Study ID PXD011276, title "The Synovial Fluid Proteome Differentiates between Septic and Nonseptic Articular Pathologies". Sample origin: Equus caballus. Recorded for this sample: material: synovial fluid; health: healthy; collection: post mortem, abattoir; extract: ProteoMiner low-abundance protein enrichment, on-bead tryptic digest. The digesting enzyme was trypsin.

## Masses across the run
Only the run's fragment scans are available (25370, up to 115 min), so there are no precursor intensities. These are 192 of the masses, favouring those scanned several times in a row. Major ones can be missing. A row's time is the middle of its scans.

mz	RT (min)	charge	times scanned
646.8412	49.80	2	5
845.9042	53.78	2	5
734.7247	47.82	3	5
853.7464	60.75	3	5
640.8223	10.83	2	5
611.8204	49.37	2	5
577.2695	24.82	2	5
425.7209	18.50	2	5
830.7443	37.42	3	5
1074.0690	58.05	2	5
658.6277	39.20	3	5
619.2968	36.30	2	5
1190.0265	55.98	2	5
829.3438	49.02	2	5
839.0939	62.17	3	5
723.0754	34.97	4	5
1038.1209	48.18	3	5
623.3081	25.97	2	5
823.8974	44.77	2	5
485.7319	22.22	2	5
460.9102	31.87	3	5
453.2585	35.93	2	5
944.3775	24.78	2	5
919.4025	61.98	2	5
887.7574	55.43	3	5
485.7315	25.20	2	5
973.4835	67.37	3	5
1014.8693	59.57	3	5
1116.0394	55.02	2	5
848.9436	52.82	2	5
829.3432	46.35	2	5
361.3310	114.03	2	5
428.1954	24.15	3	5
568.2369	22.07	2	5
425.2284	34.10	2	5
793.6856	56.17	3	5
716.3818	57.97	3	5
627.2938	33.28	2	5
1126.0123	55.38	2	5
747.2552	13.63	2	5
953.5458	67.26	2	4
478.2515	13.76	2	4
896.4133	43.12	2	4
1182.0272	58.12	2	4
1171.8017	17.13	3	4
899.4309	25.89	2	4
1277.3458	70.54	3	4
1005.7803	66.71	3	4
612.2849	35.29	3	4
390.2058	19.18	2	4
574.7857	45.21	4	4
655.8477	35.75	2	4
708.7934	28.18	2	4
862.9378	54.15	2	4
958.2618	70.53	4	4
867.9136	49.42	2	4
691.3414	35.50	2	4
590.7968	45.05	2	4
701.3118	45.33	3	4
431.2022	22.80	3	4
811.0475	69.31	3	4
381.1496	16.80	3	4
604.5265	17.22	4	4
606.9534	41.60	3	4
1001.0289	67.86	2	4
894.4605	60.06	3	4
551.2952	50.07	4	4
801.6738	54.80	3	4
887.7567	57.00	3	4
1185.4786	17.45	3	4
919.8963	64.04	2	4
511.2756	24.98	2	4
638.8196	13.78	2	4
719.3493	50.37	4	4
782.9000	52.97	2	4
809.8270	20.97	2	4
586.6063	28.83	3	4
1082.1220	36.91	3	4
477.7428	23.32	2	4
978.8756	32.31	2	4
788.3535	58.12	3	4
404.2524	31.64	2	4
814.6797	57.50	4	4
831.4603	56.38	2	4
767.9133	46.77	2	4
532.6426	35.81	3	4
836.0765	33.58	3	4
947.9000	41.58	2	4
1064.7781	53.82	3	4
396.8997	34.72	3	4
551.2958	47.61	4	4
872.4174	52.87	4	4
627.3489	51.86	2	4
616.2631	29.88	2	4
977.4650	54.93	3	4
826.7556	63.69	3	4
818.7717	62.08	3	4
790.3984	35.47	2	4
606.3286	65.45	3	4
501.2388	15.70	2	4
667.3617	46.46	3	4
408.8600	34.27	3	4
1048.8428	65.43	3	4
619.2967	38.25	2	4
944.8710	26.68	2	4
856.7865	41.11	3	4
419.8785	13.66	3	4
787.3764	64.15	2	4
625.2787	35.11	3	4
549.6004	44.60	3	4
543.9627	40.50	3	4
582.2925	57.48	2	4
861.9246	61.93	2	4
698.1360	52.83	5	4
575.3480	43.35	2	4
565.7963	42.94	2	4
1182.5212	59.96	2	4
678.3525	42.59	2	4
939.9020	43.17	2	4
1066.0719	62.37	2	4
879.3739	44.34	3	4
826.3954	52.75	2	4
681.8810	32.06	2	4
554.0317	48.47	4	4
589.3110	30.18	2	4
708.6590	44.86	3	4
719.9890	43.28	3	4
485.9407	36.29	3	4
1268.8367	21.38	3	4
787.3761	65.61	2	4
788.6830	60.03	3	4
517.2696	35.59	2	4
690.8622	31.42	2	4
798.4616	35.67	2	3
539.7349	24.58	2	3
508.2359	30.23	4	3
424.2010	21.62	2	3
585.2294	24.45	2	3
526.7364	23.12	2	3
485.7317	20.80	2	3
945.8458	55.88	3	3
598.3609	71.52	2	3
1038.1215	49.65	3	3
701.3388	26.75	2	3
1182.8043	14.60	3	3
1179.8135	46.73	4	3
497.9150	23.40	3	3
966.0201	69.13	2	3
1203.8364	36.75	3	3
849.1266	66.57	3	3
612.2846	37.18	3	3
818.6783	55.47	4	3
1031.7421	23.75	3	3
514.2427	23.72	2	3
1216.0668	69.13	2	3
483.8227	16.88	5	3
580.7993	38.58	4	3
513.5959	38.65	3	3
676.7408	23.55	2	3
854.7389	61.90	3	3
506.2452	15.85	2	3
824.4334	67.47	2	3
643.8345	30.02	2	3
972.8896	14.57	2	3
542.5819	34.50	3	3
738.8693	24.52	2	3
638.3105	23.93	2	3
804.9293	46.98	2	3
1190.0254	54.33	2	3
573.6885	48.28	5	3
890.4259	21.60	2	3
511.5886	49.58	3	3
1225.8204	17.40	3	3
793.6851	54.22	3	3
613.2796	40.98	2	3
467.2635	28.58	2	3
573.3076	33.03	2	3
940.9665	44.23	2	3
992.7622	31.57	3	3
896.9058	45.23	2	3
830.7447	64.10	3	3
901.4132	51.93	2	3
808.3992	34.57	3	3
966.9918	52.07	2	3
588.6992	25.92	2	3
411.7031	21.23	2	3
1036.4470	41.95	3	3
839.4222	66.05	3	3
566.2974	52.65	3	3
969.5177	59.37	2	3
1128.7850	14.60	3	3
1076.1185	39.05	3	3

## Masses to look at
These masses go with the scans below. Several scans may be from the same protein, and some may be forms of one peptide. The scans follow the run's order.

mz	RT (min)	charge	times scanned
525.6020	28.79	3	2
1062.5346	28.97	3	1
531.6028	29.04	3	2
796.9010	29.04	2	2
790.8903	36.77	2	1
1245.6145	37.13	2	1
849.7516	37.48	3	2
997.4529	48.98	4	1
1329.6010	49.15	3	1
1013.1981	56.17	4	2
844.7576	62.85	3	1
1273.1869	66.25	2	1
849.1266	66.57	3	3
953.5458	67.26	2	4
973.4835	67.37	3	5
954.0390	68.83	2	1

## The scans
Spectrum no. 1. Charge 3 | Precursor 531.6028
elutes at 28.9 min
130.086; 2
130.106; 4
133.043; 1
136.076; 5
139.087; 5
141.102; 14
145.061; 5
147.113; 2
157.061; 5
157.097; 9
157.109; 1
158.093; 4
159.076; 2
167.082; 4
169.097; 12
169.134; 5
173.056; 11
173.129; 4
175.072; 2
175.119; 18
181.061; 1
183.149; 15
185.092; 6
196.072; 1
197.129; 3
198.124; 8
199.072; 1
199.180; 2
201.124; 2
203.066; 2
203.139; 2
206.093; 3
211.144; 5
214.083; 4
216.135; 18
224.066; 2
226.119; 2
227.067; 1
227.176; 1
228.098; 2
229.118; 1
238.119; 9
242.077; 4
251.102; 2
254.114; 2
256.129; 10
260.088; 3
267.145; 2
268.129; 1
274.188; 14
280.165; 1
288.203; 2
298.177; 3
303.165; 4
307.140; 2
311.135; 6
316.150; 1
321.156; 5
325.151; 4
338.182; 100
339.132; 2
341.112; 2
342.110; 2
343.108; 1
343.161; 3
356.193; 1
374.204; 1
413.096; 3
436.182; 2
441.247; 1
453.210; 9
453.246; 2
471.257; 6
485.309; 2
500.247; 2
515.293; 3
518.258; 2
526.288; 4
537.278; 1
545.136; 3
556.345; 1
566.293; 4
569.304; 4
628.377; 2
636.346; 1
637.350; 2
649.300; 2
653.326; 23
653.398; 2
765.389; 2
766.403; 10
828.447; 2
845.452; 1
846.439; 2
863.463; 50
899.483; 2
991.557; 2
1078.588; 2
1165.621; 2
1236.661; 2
Assigned peaks:
mz,ion
175.119,y(1) +R
338.182,y(2) +Y
453.210,y(3) +D
566.293,y(4) +I
653.326,y(5) +S
766.403,y(6) +I
863.463,y(7) +P
991.557,y(8) +K
1078.588,y(9) +S
1165.621,y(10) +S
1236.661,y(11) +A
173.056,b(2) +GD
260.088,b(3) +S
157.109,y(1)-H2O
158.093,y(1)-NH3
321.156,y(2)-NH3
436.182,y(3)-NH3
845.452,y(7)-H2O
846.439,y(7)-NH3
242.077,b(3)-H2O
339.132,b(4)-H2O
145.061,a(2)
141.102,PA-CO internal
157.061,SS-H2O internal
157.097,SP-CO internal
159.076,AS internal
167.082,SP-H2O internal
169.097,PA internal
173.129,IS-CO internal
175.072,SS internal
183.149,PI-CO internal
185.092,SP internal
198.124,SK-H2O internal
201.124,IS internal
203.066,DS internal
211.144,PI internal
216.135,SK internal
229.118,ID internal
238.119,SPA-H2O internal
256.129,SPA internal
280.165,PIS-H2O internal
298.177,PIS internal
303.165,SSK internal
316.150,SID internal
343.161,SPAS internal
374.204,ASSK internal
471.257,PASSK internal
526.288,PISID internal
136.076,imm Y
Best match: GDSPASSKPISIDYR [99%]

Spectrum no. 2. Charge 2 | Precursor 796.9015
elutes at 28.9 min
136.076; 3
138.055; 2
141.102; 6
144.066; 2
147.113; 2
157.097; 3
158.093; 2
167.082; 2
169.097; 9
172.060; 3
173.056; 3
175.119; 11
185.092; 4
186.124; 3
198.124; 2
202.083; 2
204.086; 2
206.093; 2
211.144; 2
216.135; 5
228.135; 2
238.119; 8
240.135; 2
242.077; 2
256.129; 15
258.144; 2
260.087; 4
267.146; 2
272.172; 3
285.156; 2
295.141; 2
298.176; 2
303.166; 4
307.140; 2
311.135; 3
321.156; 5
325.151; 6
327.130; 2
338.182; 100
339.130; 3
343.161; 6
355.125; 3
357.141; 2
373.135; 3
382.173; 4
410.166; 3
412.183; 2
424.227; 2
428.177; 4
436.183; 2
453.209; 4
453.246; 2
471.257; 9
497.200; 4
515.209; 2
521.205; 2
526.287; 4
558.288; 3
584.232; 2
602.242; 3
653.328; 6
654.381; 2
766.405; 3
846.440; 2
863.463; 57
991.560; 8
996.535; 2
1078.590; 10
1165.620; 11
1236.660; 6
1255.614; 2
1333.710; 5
Same neutral mass as scan 1, at another charge and at about the same time. Recurring here: that scan's y(3), y(5), y(6), y(7), y(8), y(9), y(10) and y(11).
Assigned peaks:
mz,ion
175.119,y(1) +R
338.182,y(2) +Y
453.209,y(3) +D
653.328,y(5) +SI
766.405,y(6) +I
863.463,y(7) +P
991.560,y(8) +K
1078.590,y(9) +S
1165.620,y(10) +S
1236.660,y(11) +A
1333.710,y(12) +P
173.056,b(2) +GD
260.087,b(3) +S
357.141,b(4) +P
428.177,b(5) +A
515.209,b(6) +S
602.242,b(7) +S
1255.614,b(13)
158.093,y(1)-NH3
321.156,y(2)-NH3
436.183,y(3)-NH3
846.440,y(7)-NH3
242.077,b(3)-H2O
339.130,b(4)-H2O
410.166,b(5)-H2O
497.200,b(6)-H2O
584.232,b(7)-H2O
141.102,PA-CO internal
157.097,SP-CO internal
167.082,SP-H2O internal
169.097,PA internal
185.092,SP internal
198.124,SK-H2O internal
211.144,PI internal
216.135,SK internal
238.119,SPA-H2O internal
256.129,SPA internal
285.156,SSK-H2O internal
298.176,PIS internal
303.166,SSK internal
343.161,SPAS internal
471.257,PASSK internal
526.287,PISID internal
136.076,imm Y
Best match: GDSPASSKPISIDYR [99%]

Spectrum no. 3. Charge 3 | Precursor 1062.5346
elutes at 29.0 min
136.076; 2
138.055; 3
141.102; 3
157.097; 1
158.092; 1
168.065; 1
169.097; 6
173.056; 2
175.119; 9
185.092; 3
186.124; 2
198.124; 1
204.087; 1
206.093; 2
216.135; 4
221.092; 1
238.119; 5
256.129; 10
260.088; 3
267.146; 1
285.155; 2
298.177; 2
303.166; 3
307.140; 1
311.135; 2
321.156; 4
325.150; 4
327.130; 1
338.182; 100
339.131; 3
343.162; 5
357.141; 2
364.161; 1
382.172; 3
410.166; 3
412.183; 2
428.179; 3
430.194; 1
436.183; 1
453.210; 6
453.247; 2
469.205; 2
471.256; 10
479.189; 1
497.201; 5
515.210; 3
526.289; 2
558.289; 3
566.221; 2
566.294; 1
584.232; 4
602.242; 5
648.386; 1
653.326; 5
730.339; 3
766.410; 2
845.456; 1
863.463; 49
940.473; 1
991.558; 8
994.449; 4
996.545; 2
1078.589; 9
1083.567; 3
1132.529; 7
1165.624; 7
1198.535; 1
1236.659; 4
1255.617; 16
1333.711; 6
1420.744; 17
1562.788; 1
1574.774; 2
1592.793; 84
Compared with scan 2, the neutral mass is about 1592.79 Da heavier. The peaks in common include scan 2's y(5), y(6), y(7), y(8), y(9), y(10), y(11) and y(12).
Assigned peaks:
mz,ion
175.119,y(1) +R
338.182,y(2) +Y
453.210,y(3) +D
566.294,y(4) +I
653.326,y(5) +S
766.410,y(6) +I
863.463,y(7) +P
991.558,y(8) +K
1078.589,y(9) +S
1165.624,y(10) +S
1236.659,y(11) +A
1333.711,y(12) +P
1420.744,y(13) +S
1592.793,y(15) +GD
158.092,y(1)-NH3
321.156,y(2)-NH3
436.183,y(3)-NH3
845.456,y(7)-H2O
1574.774,y(15)-H2O
141.102,PA-CO internal
157.097,GV internal
169.097,PA internal
173.056,GD internal
185.092,SP internal
198.124,SK-H2O internal
216.135,SK internal
238.119,SPA-H2O internal
256.129,SPA internal
260.088,GDS internal
285.155,SSK-H2O internal
298.177,PIS internal
303.166,SSK internal
343.162,SPAS internal
357.141,GDSP internal
471.256,PASSK internal
526.289,PISID internal
136.076,imm Y
Best match: PGVDYTITVYAVTGRGDSPASSKPISIDYR [90%]

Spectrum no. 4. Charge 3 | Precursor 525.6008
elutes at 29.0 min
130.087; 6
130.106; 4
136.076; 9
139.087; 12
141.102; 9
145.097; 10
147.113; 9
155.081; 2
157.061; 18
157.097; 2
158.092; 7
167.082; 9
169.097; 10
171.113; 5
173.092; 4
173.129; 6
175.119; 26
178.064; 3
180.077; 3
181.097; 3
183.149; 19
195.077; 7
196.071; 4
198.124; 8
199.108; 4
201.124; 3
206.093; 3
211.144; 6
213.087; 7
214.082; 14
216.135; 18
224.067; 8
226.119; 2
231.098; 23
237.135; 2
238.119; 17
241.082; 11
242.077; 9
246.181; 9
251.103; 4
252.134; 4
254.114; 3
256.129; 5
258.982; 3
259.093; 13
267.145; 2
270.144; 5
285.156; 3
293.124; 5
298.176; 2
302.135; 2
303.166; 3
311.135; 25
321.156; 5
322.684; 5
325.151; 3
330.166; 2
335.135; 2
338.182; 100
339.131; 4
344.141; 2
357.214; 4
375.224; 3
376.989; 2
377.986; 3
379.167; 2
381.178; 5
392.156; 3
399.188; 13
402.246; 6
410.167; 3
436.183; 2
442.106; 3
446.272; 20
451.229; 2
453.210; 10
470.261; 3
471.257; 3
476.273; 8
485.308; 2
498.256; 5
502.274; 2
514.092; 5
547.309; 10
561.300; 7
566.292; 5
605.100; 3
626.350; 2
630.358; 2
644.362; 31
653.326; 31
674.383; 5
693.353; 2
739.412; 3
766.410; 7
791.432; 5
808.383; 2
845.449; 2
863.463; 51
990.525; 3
Relative to scan 1, this peptide measures about 18.01 Da lighter. Shared peaks include scan 1's y(1), y(2), y(3), y(4), y(5), y(6) and y(7). Shifted by that mass: that scan's b(3) to 242.077.
Assigned peaks:
mz,ion
175.119,y(1) +R
338.182,y(2) +Y
453.210,y(3) +D
566.292,y(4) +I
653.326,y(5) +S
766.410,y(6) +I
863.463,y(7) +P
242.077,b(3) +GD[-18.0106]S
339.131,b(4) +P
410.167,b(5) +A
158.092,y(1)-NH3
321.156,y(2)-NH3
436.183,y(3)-NH3
845.449,y(7)-H2O
224.067,b(3)-H2O
392.156,b(5)-H2O
214.082,a(3)
311.135,a(4)
238.119,SPA-H2O internal
256.129,SPA internal
285.156,SSK-H2O internal
298.176,PIS internal
303.166,SSK internal
471.257,PASSK internal
136.076,imm Y
Best match: GD[-18.0106]SPASSKPISIDYR [60%] or GDS[-18.0106]PASSKPISIDYR [25%]
Too few site-determining ions to place the modification firmly.

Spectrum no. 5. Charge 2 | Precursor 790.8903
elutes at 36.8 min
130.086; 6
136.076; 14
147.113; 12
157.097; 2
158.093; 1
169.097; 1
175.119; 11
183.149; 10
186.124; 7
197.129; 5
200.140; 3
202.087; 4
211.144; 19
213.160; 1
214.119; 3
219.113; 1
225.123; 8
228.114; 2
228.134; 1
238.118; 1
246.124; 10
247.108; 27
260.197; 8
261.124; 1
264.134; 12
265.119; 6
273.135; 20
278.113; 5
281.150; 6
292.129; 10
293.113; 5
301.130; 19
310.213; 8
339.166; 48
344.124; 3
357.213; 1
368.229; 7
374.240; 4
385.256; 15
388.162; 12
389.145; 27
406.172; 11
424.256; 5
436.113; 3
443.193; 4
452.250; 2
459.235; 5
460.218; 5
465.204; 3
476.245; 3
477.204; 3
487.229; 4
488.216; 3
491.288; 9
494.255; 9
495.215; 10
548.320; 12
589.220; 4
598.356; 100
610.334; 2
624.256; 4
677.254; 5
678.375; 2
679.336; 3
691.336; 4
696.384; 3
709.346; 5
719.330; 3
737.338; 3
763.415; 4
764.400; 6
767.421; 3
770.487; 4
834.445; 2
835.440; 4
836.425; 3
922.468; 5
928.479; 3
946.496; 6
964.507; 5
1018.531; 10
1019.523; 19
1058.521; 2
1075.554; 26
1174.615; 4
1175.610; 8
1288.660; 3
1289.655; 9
Assigned peaks:
mz,ion
175.119,y(1) +R
385.256,y(3) +PL
548.320,y(4) +Y
764.400,y(6) +SQ[+0.9840]
835.440,y(7) +A
922.468,y(8) +S
1019.523,y(9) +P
1175.610,y(11) +VG
1289.655,y(12) +N
292.129,b(2) +QY
406.172,b(3) +N
158.093,y(1)-NH3
368.229,y(3)-NH3
1058.521,y(10)-H2O
388.162,b(3)-H2O
389.145,b(3)-NH3
487.229,b(4)-H2O
488.216,b(4)-NH3
264.134,a(2)
136.076,imm Y
Best match: QYNVGPSASQ[+0.9840]YPLR [95%]

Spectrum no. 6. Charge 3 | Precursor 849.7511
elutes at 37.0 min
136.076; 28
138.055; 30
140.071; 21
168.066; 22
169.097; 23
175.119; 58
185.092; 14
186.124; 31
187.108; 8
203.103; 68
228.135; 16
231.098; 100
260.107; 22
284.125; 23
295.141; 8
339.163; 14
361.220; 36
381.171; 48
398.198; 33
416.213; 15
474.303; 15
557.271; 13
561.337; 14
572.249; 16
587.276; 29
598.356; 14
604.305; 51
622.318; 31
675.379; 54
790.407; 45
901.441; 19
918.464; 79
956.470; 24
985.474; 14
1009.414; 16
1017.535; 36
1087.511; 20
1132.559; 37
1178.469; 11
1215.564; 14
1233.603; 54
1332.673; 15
Assigned peaks:
mz,ion
175.119,y(1) +R
361.220,y(3) +SV
474.303,y(4) +I
561.337,y(5) +S
675.379,y(6) +N
790.407,y(7) +D
918.464,y(8) +Q
1017.535,y(9) +V
1132.559,y(10) +D
1233.603,y(11) +T
1332.673,y(12) +V
231.098,b(2) +TE
956.470,b(8)
1087.511,b(9) +M
1215.564,b(10) +Q
901.441,y(8)-NH3
203.103,a(2)
169.097,SV-H2O internal
185.092,PS internal
187.108,SV internal
228.135,QV internal
260.107,QM internal
572.249,PSQMQ internal
Best match: TEIDK[+57.0215]PSQMQVTDVQDNSISVR [45%] or TEID[+57.0215]KPSQMQVTDVQDNSISVR [25%]
Too few site-determining ions to place the modification firmly.

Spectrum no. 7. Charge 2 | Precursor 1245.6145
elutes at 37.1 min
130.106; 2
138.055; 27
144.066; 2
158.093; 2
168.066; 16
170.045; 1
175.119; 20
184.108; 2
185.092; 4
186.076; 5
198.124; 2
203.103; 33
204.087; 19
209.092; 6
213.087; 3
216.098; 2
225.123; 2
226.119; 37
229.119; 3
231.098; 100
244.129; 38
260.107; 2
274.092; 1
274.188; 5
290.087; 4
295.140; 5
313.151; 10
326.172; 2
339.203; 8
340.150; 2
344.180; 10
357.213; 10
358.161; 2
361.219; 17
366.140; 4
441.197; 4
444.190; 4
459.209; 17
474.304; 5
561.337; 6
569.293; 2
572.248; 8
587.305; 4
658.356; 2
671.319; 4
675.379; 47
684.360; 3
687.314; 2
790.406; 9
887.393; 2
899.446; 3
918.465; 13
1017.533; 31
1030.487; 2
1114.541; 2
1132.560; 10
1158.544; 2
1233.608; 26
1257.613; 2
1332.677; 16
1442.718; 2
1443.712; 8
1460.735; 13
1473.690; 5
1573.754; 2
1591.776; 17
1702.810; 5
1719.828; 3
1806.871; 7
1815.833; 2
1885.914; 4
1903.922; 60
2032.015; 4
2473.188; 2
Assigned peaks:
mz,ion
175.119,y(1) +R
274.188,y(2) +V
361.219,y(3) +S
474.304,y(4) +I
561.337,y(5) +S
675.379,y(6) +N
790.406,y(7) +D
918.465,y(8) +Q
1017.533,y(9) +V
1132.560,y(10) +D
1233.608,y(11) +T
1332.677,y(12) +V
1460.735,y(13) +Q
1591.776,y(14) +M
1719.828,y(15) +Q
1806.871,y(16) +S
1903.922,y(17) +P
2032.015,y(18) +K
231.098,b(2) +TE
344.180,b(3) +I
459.209,b(4) +D
587.305,b(5) +K
684.360,b(6) +P
899.446,b(8) +SQ
1030.487,b(9) +M
1158.544,b(10) +Q
1257.613,b(11) +V
1473.690,b(13) +TD
1815.833,b(16) +VQD
158.093,y(1)-NH3
658.356,y(6)-NH3
1114.541,y(10)-H2O
1442.718,y(13)-H2O
1443.712,y(13)-NH3
1573.754,y(14)-H2O
1702.810,y(15)-NH3
1885.914,y(17)-H2O
213.087,b(2)-H2O
326.172,b(3)-H2O
441.197,b(4)-H2O
569.293,b(5)-H2O
671.319,b(12)-NH3++
203.103,a(2)
185.092,PS internal
216.098,SQ internal
229.119,ID internal
244.129,DK internal
260.107,QM internal
295.140,PSQ-H2O internal
313.151,PSQ internal
340.150,EID-H2O internal
357.213,IDK internal
358.161,EID internal
444.190,PSQM internal
572.248,PSQMQ internal
Best match: TEIDKPSQMQVTDVQDNSISVR [99%]

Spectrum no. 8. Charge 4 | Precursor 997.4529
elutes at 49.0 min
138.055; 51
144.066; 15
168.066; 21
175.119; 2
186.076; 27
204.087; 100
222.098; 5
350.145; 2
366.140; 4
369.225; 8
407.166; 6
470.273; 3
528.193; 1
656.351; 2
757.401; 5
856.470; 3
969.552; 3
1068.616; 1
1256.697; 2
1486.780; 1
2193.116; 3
Assigned peaks: none made
Best match: not identified

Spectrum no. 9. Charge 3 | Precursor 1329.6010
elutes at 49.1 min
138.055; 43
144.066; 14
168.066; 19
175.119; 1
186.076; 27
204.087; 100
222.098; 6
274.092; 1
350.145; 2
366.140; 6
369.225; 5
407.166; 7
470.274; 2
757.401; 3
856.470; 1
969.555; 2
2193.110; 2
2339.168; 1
Assigned peaks:
mz,ion
175.119,y(1) +R
369.225,y(3) +PP
470.274,y(4) +T
757.401,y(6) +TW
856.470,y(7) +V
969.555,y(8) +I
138.055,HexNAc fragment oxonium
144.066,HexNAc fragment oxonium
168.066,HexNAc-2H2O oxonium
186.076,HexNAc-H2O oxonium
204.087,HexNAc oxonium
366.140,HexHexNAc oxonium
2193.110,Y1
2339.168,Y1+Fuc
Best match: FINETESTVIVTWTPPR with an N-glycan of about 1997 Da, composition not settled [90%]

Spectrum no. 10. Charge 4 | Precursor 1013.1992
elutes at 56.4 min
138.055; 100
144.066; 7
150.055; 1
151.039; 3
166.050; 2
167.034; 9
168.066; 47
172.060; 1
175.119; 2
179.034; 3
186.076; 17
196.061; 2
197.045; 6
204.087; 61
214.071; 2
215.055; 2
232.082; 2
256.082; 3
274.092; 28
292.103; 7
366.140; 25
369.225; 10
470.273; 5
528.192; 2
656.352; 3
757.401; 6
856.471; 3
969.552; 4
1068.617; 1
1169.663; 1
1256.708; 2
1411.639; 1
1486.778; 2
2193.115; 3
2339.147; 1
Assigned peaks:
mz,ion
175.119,y(1) +R
369.225,y(3) +PP
470.273,y(4) +T
656.352,y(5) +W
757.401,y(6) +T
856.471,y(7) +V
969.552,y(8) +I
1068.617,y(9) +V
1169.663,y(10) +T
1256.708,y(11) +S
1486.778,y(13) +TE
138.055,HexNAc fragment oxonium
144.066,HexNAc fragment oxonium
168.066,HexNAc-2H2O oxonium
186.076,HexNAc-H2O oxonium
204.087,HexNAc oxonium
274.092,NeuAc-H2O oxonium
292.103,NeuAc oxonium
366.140,HexHexNAc oxonium
528.192,Hex2HexNAc oxonium
2193.115,Y1
2339.147,Y1+Fuc
Best match: FIN[+2059.7349]ETESTVIVTWTPPR [90%]

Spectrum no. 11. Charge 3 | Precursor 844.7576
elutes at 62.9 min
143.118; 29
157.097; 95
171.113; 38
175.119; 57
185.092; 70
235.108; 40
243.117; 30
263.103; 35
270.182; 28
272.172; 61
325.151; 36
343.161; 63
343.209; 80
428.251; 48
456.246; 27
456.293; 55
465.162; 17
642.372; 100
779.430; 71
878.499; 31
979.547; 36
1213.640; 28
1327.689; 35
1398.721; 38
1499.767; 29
Assigned peaks:
mz,ion
175.119,y(1) +R
272.172,y(2) +P
343.209,y(3) +A
456.293,y(4) +I
642.372,y(5) +W
779.430,y(6) +H
878.499,y(7) +V
979.547,y(8) +T
1213.640,y(10) +SF
1327.689,y(11) +N
1398.721,y(12) +A
1499.767,y(13) +T
185.092,b(2) +SP
343.161,b(4) +TG
456.246,b(5) +I
325.151,b(4)-H2O
157.097,a(2)
428.251,a(5)
143.118,GI-CO internal
171.113,GI internal
235.108,FS internal
263.103,DF internal
465.162,DFSD internal
Best match: SPTGIDFSDITANSFTVHWIAPR [99%]

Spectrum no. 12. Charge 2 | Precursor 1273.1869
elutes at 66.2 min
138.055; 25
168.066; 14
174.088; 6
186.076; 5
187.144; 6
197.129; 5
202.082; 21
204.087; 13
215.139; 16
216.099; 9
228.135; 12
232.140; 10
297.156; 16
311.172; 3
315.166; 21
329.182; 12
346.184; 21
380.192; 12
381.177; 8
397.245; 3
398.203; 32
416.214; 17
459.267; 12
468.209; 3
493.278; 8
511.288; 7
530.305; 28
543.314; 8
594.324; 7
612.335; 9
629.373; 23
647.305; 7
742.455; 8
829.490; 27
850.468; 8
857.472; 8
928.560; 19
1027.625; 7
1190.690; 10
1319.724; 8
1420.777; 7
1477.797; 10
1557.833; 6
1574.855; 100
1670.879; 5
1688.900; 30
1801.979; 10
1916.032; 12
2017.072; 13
Assigned peaks:
mz,ion
232.140,y(2) +GR
346.184,y(3) +N
459.267,y(4) +L
530.305,y(5) +A
629.373,y(6) +V
742.455,y(7) +I
829.490,y(8) +S
928.560,y(9) +V
1027.625,y(10) +V
1190.690,y(11) +Y
1319.724,y(12) +E
1420.777,y(13) +T
1477.797,y(14) +G
1574.855,y(15) +P
1688.900,y(16) +N
1801.979,y(17) +L
1916.032,y(18) +N
2017.072,y(19) +T
202.082,b(2) +NS
315.166,b(3) +I
416.214,b(4) +T
857.472,b(8)
1557.833,y(15)-NH3
1670.879,y(16)-H2O
297.156,b(3)-H2O
398.203,b(4)-H2O
511.288,b(5)-H2O
612.335,b(6)-H2O
174.088,a(2)
187.144,IT-CO internal
197.129,IT-H2O internal
215.139,IT internal
216.099,TN internal
228.135,NL internal
311.172,LTN-H2O internal
329.182,LTN internal
647.305,PGTEYV internal
Best match: NSITLTNLNPGTEYVVSIVALNGR [99%]

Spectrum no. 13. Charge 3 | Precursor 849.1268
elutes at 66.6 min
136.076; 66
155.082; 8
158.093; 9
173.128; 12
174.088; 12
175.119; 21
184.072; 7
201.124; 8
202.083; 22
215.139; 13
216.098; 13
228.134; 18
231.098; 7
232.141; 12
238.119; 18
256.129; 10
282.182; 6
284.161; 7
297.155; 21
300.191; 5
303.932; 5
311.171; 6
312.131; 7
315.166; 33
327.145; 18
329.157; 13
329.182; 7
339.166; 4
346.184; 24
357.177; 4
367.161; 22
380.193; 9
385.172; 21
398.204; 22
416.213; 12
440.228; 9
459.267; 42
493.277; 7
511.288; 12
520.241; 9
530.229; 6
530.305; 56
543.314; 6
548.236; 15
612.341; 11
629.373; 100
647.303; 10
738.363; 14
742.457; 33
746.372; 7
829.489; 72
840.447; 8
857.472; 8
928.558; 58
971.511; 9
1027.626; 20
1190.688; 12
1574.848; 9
Same neutral mass as scan 12, at another charge and at about the same time. Recurring here: scan 12's y(5), y(6), y(7), y(8), y(9), y(10), y(11) and y(15).
Assigned peaks:
mz,ion
175.119,y(1) +R
232.141,y(2) +G
346.184,y(3) +N
459.267,y(4) +L
530.305,y(5) +A
629.373,y(6) +V
742.457,y(7) +I
829.489,y(8) +S
928.558,y(9) +V
1027.626,y(10) +V
1190.688,y(11) +Y
1574.848,y(15)
202.083,b(2) +NS
315.166,b(3) +I
416.213,b(4) +T
857.472,b(8)
971.511,b(9) +N
158.093,y(1)-NH3
329.157,y(3)-NH3
184.072,b(2)-H2O
297.155,b(3)-H2O
398.204,b(4)-H2O
511.288,b(5)-H2O
612.341,b(6)-H2O
840.447,b(8)-NH3
174.088,a(2)
155.082,PG internal
173.128,SI-CO internal
201.124,SI internal
215.139,IT internal
216.098,TN internal
228.134,NL internal
231.098,TE internal
238.119,PGT-H2O internal
256.129,PGT internal
282.182,VSI-H2O internal
300.191,VSI internal
311.171,LTN-H2O internal
329.182,LTN internal
385.172,PGTE internal
548.236,PGTEY internal
647.303,PGTEYV internal
136.076,imm Y
Best match: NSITLTNLNPGTEYVVSIVALNGR [99%]

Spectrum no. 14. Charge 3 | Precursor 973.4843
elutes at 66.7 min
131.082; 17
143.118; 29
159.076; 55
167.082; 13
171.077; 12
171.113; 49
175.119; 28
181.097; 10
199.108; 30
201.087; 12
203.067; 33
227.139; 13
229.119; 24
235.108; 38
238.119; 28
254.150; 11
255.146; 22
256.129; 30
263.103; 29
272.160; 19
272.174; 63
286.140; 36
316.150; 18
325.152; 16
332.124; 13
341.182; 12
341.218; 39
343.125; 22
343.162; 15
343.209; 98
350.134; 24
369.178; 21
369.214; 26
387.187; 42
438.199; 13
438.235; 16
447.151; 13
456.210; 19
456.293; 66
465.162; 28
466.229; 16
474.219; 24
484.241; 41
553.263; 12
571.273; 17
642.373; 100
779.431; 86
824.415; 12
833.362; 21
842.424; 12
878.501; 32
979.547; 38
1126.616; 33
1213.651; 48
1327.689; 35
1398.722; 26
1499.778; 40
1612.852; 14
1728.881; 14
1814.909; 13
Against scan 11, this peptide measures about 386.18 Da heavier. Shared peaks include scan 11's y(5), y(6), y(7), y(8), y(10), y(11), y(12) and y(13). Shifted by that mass: scan 11's b(2) to 571.273 (b(6) here), b(5) to 842.424 (b(9) here).
Assigned peaks:
mz,ion
175.119,y(1) +R
272.174,y(2) +P
343.209,y(3) +A
456.293,y(4) +I
642.373,y(5) +W
779.431,y(6) +H
878.501,y(7) +V
979.547,y(8) +T
1126.616,y(9) +F
1213.651,y(10) +S
1327.689,y(11) +N
1398.722,y(12) +A
1499.778,y(13) +T
1612.852,y(14) +I
1814.909,y(16) +SD
159.076,b(2) +TG
272.160,b(3) +L
387.187,b(4) +D
474.219,b(5) +S
571.273,b(6) +P
842.424,b(9) +TGI
255.146,y(2)-NH3
254.150,b(3)-H2O
369.178,b(4)-H2O
456.210,b(5)-H2O
553.263,b(6)-H2O
824.415,b(9)-H2O
131.082,a(2)
143.118,GL-CO internal
171.113,GL internal
181.097,PT-H2O internal
199.108,PT internal
203.067,DS internal
229.119,LD internal
235.108,FS internal
238.119,PTG-H2O internal
256.129,PTG internal
263.103,DF internal
286.140,GLD internal
316.150,LDS internal
332.124,DFS-H2O internal
343.162,SPTG internal
350.134,DFS internal
369.214,PTGI internal
465.162,DFSD internal
484.241,PTGID internal
Best match: TGLDSPTGIDFSDITANSFTVHWIAPR [99%]

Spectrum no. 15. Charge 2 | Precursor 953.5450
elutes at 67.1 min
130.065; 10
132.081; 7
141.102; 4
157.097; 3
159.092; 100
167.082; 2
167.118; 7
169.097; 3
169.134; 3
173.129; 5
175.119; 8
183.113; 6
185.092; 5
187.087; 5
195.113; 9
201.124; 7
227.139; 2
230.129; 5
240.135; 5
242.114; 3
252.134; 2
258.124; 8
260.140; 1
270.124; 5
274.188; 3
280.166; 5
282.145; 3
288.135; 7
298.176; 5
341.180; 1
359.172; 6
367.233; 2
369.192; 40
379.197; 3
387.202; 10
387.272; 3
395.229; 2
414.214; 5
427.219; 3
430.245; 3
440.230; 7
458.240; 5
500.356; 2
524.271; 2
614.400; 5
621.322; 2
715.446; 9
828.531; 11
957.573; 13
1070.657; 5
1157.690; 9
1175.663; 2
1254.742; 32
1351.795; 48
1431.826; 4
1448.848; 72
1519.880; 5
Assigned peaks:
mz,ion
175.119,y(1) +R
274.188,y(2) +V
387.272,y(3) +L
500.356,y(4) +L
614.400,y(5) +N
715.446,y(6) +T
828.531,y(7) +L
957.573,y(8) +E
1070.657,y(9) +I
1157.690,y(10) +S
1254.742,y(11) +P
1351.795,y(12) +P
1448.848,y(13) +P
1519.880,y(14) +A
201.124,b(2) +VT
387.202,b(3) +W
458.240,b(4) +A
1431.826,y(13)-NH3
183.113,b(2)-H2O
369.192,b(3)-H2O
440.230,b(4)-H2O
173.129,a(2)
430.245,a(4)
141.102,AP-CO internal
157.097,PS-CO internal
167.082,PS-H2O internal
167.118,PP-CO internal
169.097,AP internal
185.092,PS internal
195.113,PP internal
230.129,WA-CO internal
258.124,WA internal
260.140,TW-CO internal
270.124,TW-H2O internal
280.166,PSI-H2O internal
282.145,PPS internal
288.135,TW internal
298.176,PSI internal
359.172,TWA internal
379.197,PPPS internal
395.229,PPSI internal
427.219,PSIE internal
524.271,PPSIE internal
621.322,PPPSIE internal
159.092,imm W
Best match: VTWAPPPSIELTNLLVR [99%]

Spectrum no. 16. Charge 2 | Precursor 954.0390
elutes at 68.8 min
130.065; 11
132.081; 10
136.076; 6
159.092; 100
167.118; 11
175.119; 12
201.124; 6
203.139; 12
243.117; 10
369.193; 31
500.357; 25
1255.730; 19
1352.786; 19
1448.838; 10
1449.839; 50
Against scan 15, this peptide measures about 0.99 Da heavier. Recurring here: scan 15's b(2), y(1) and y(4). Moved by the same mass: that scan's y(11) to 1255.730, y(12) to 1352.786, y(13) to 1449.839.
Assigned peaks:
mz,ion
175.119,y(1) +R
500.357,y(4) +LLV
1255.730,y(11)
1352.786,y(12) +P
1449.839,y(13) +P
201.124,b(2) +VT
369.193,b(3)-H2O
159.092,imm W
Best match: VTWAPPPSIELTN[+0.9840]LLVR [85%]

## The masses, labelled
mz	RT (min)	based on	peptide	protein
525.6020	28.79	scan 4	GD[-18.0106]SPASSKPISIDYR (site uncertain)	FN1
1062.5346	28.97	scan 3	PGVDYTITVYAVTGRGDSPASSKPISIDYR	FN1
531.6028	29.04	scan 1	GDSPASSKPISIDYR	FN1
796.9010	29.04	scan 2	GDSPASSKPISIDYR	FN1
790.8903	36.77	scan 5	QYNVGPSASQ[+0.9840]YPLR	FN1
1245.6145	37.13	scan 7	TEIDKPSQMQVTDVQDNSISVR	FN1
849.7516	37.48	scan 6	TEIDK[+57.0215]PSQMQVTDVQDNSISVR (only a guess)	FN1, if the peptide is right
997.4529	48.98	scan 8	not assigned	-
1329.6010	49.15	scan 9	FINETESTVIVTWTPPR with an N-glycan of about 1997 Da, composition not settled	FN1
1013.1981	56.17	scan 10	FIN[+2059.7349]ETESTVIVTWTPPR	FN1
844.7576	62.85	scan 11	SPTGIDFSDITANSFTVHWIAPR	FN1
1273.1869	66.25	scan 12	NSITLTNLNPGTEYVVSIVALNGR	FN1
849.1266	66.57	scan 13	NSITLTNLNPGTEYVVSIVALNGR	FN1
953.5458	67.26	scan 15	VTWAPPPSIELTNLLVR	FN1
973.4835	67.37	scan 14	TGLDSPTGIDFSDITANSFTVHWIAPR	FN1
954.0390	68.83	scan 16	VTWAPPPSIELTN[+0.9840]LLVR	FN1

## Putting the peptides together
- Scans 1, 2, 3, 4, 5, 7, 9, 10, 11, 12, 13, 14, 15 and 16: 9 peptides of Fibronectin (FN1, Q28377). These scans cover residues 1005-1021, 1041-1054, 1376-1392, 1447-1473, 1502-1525 and 1601-1652 of its 2477 residues. Scan 6 may belong here too.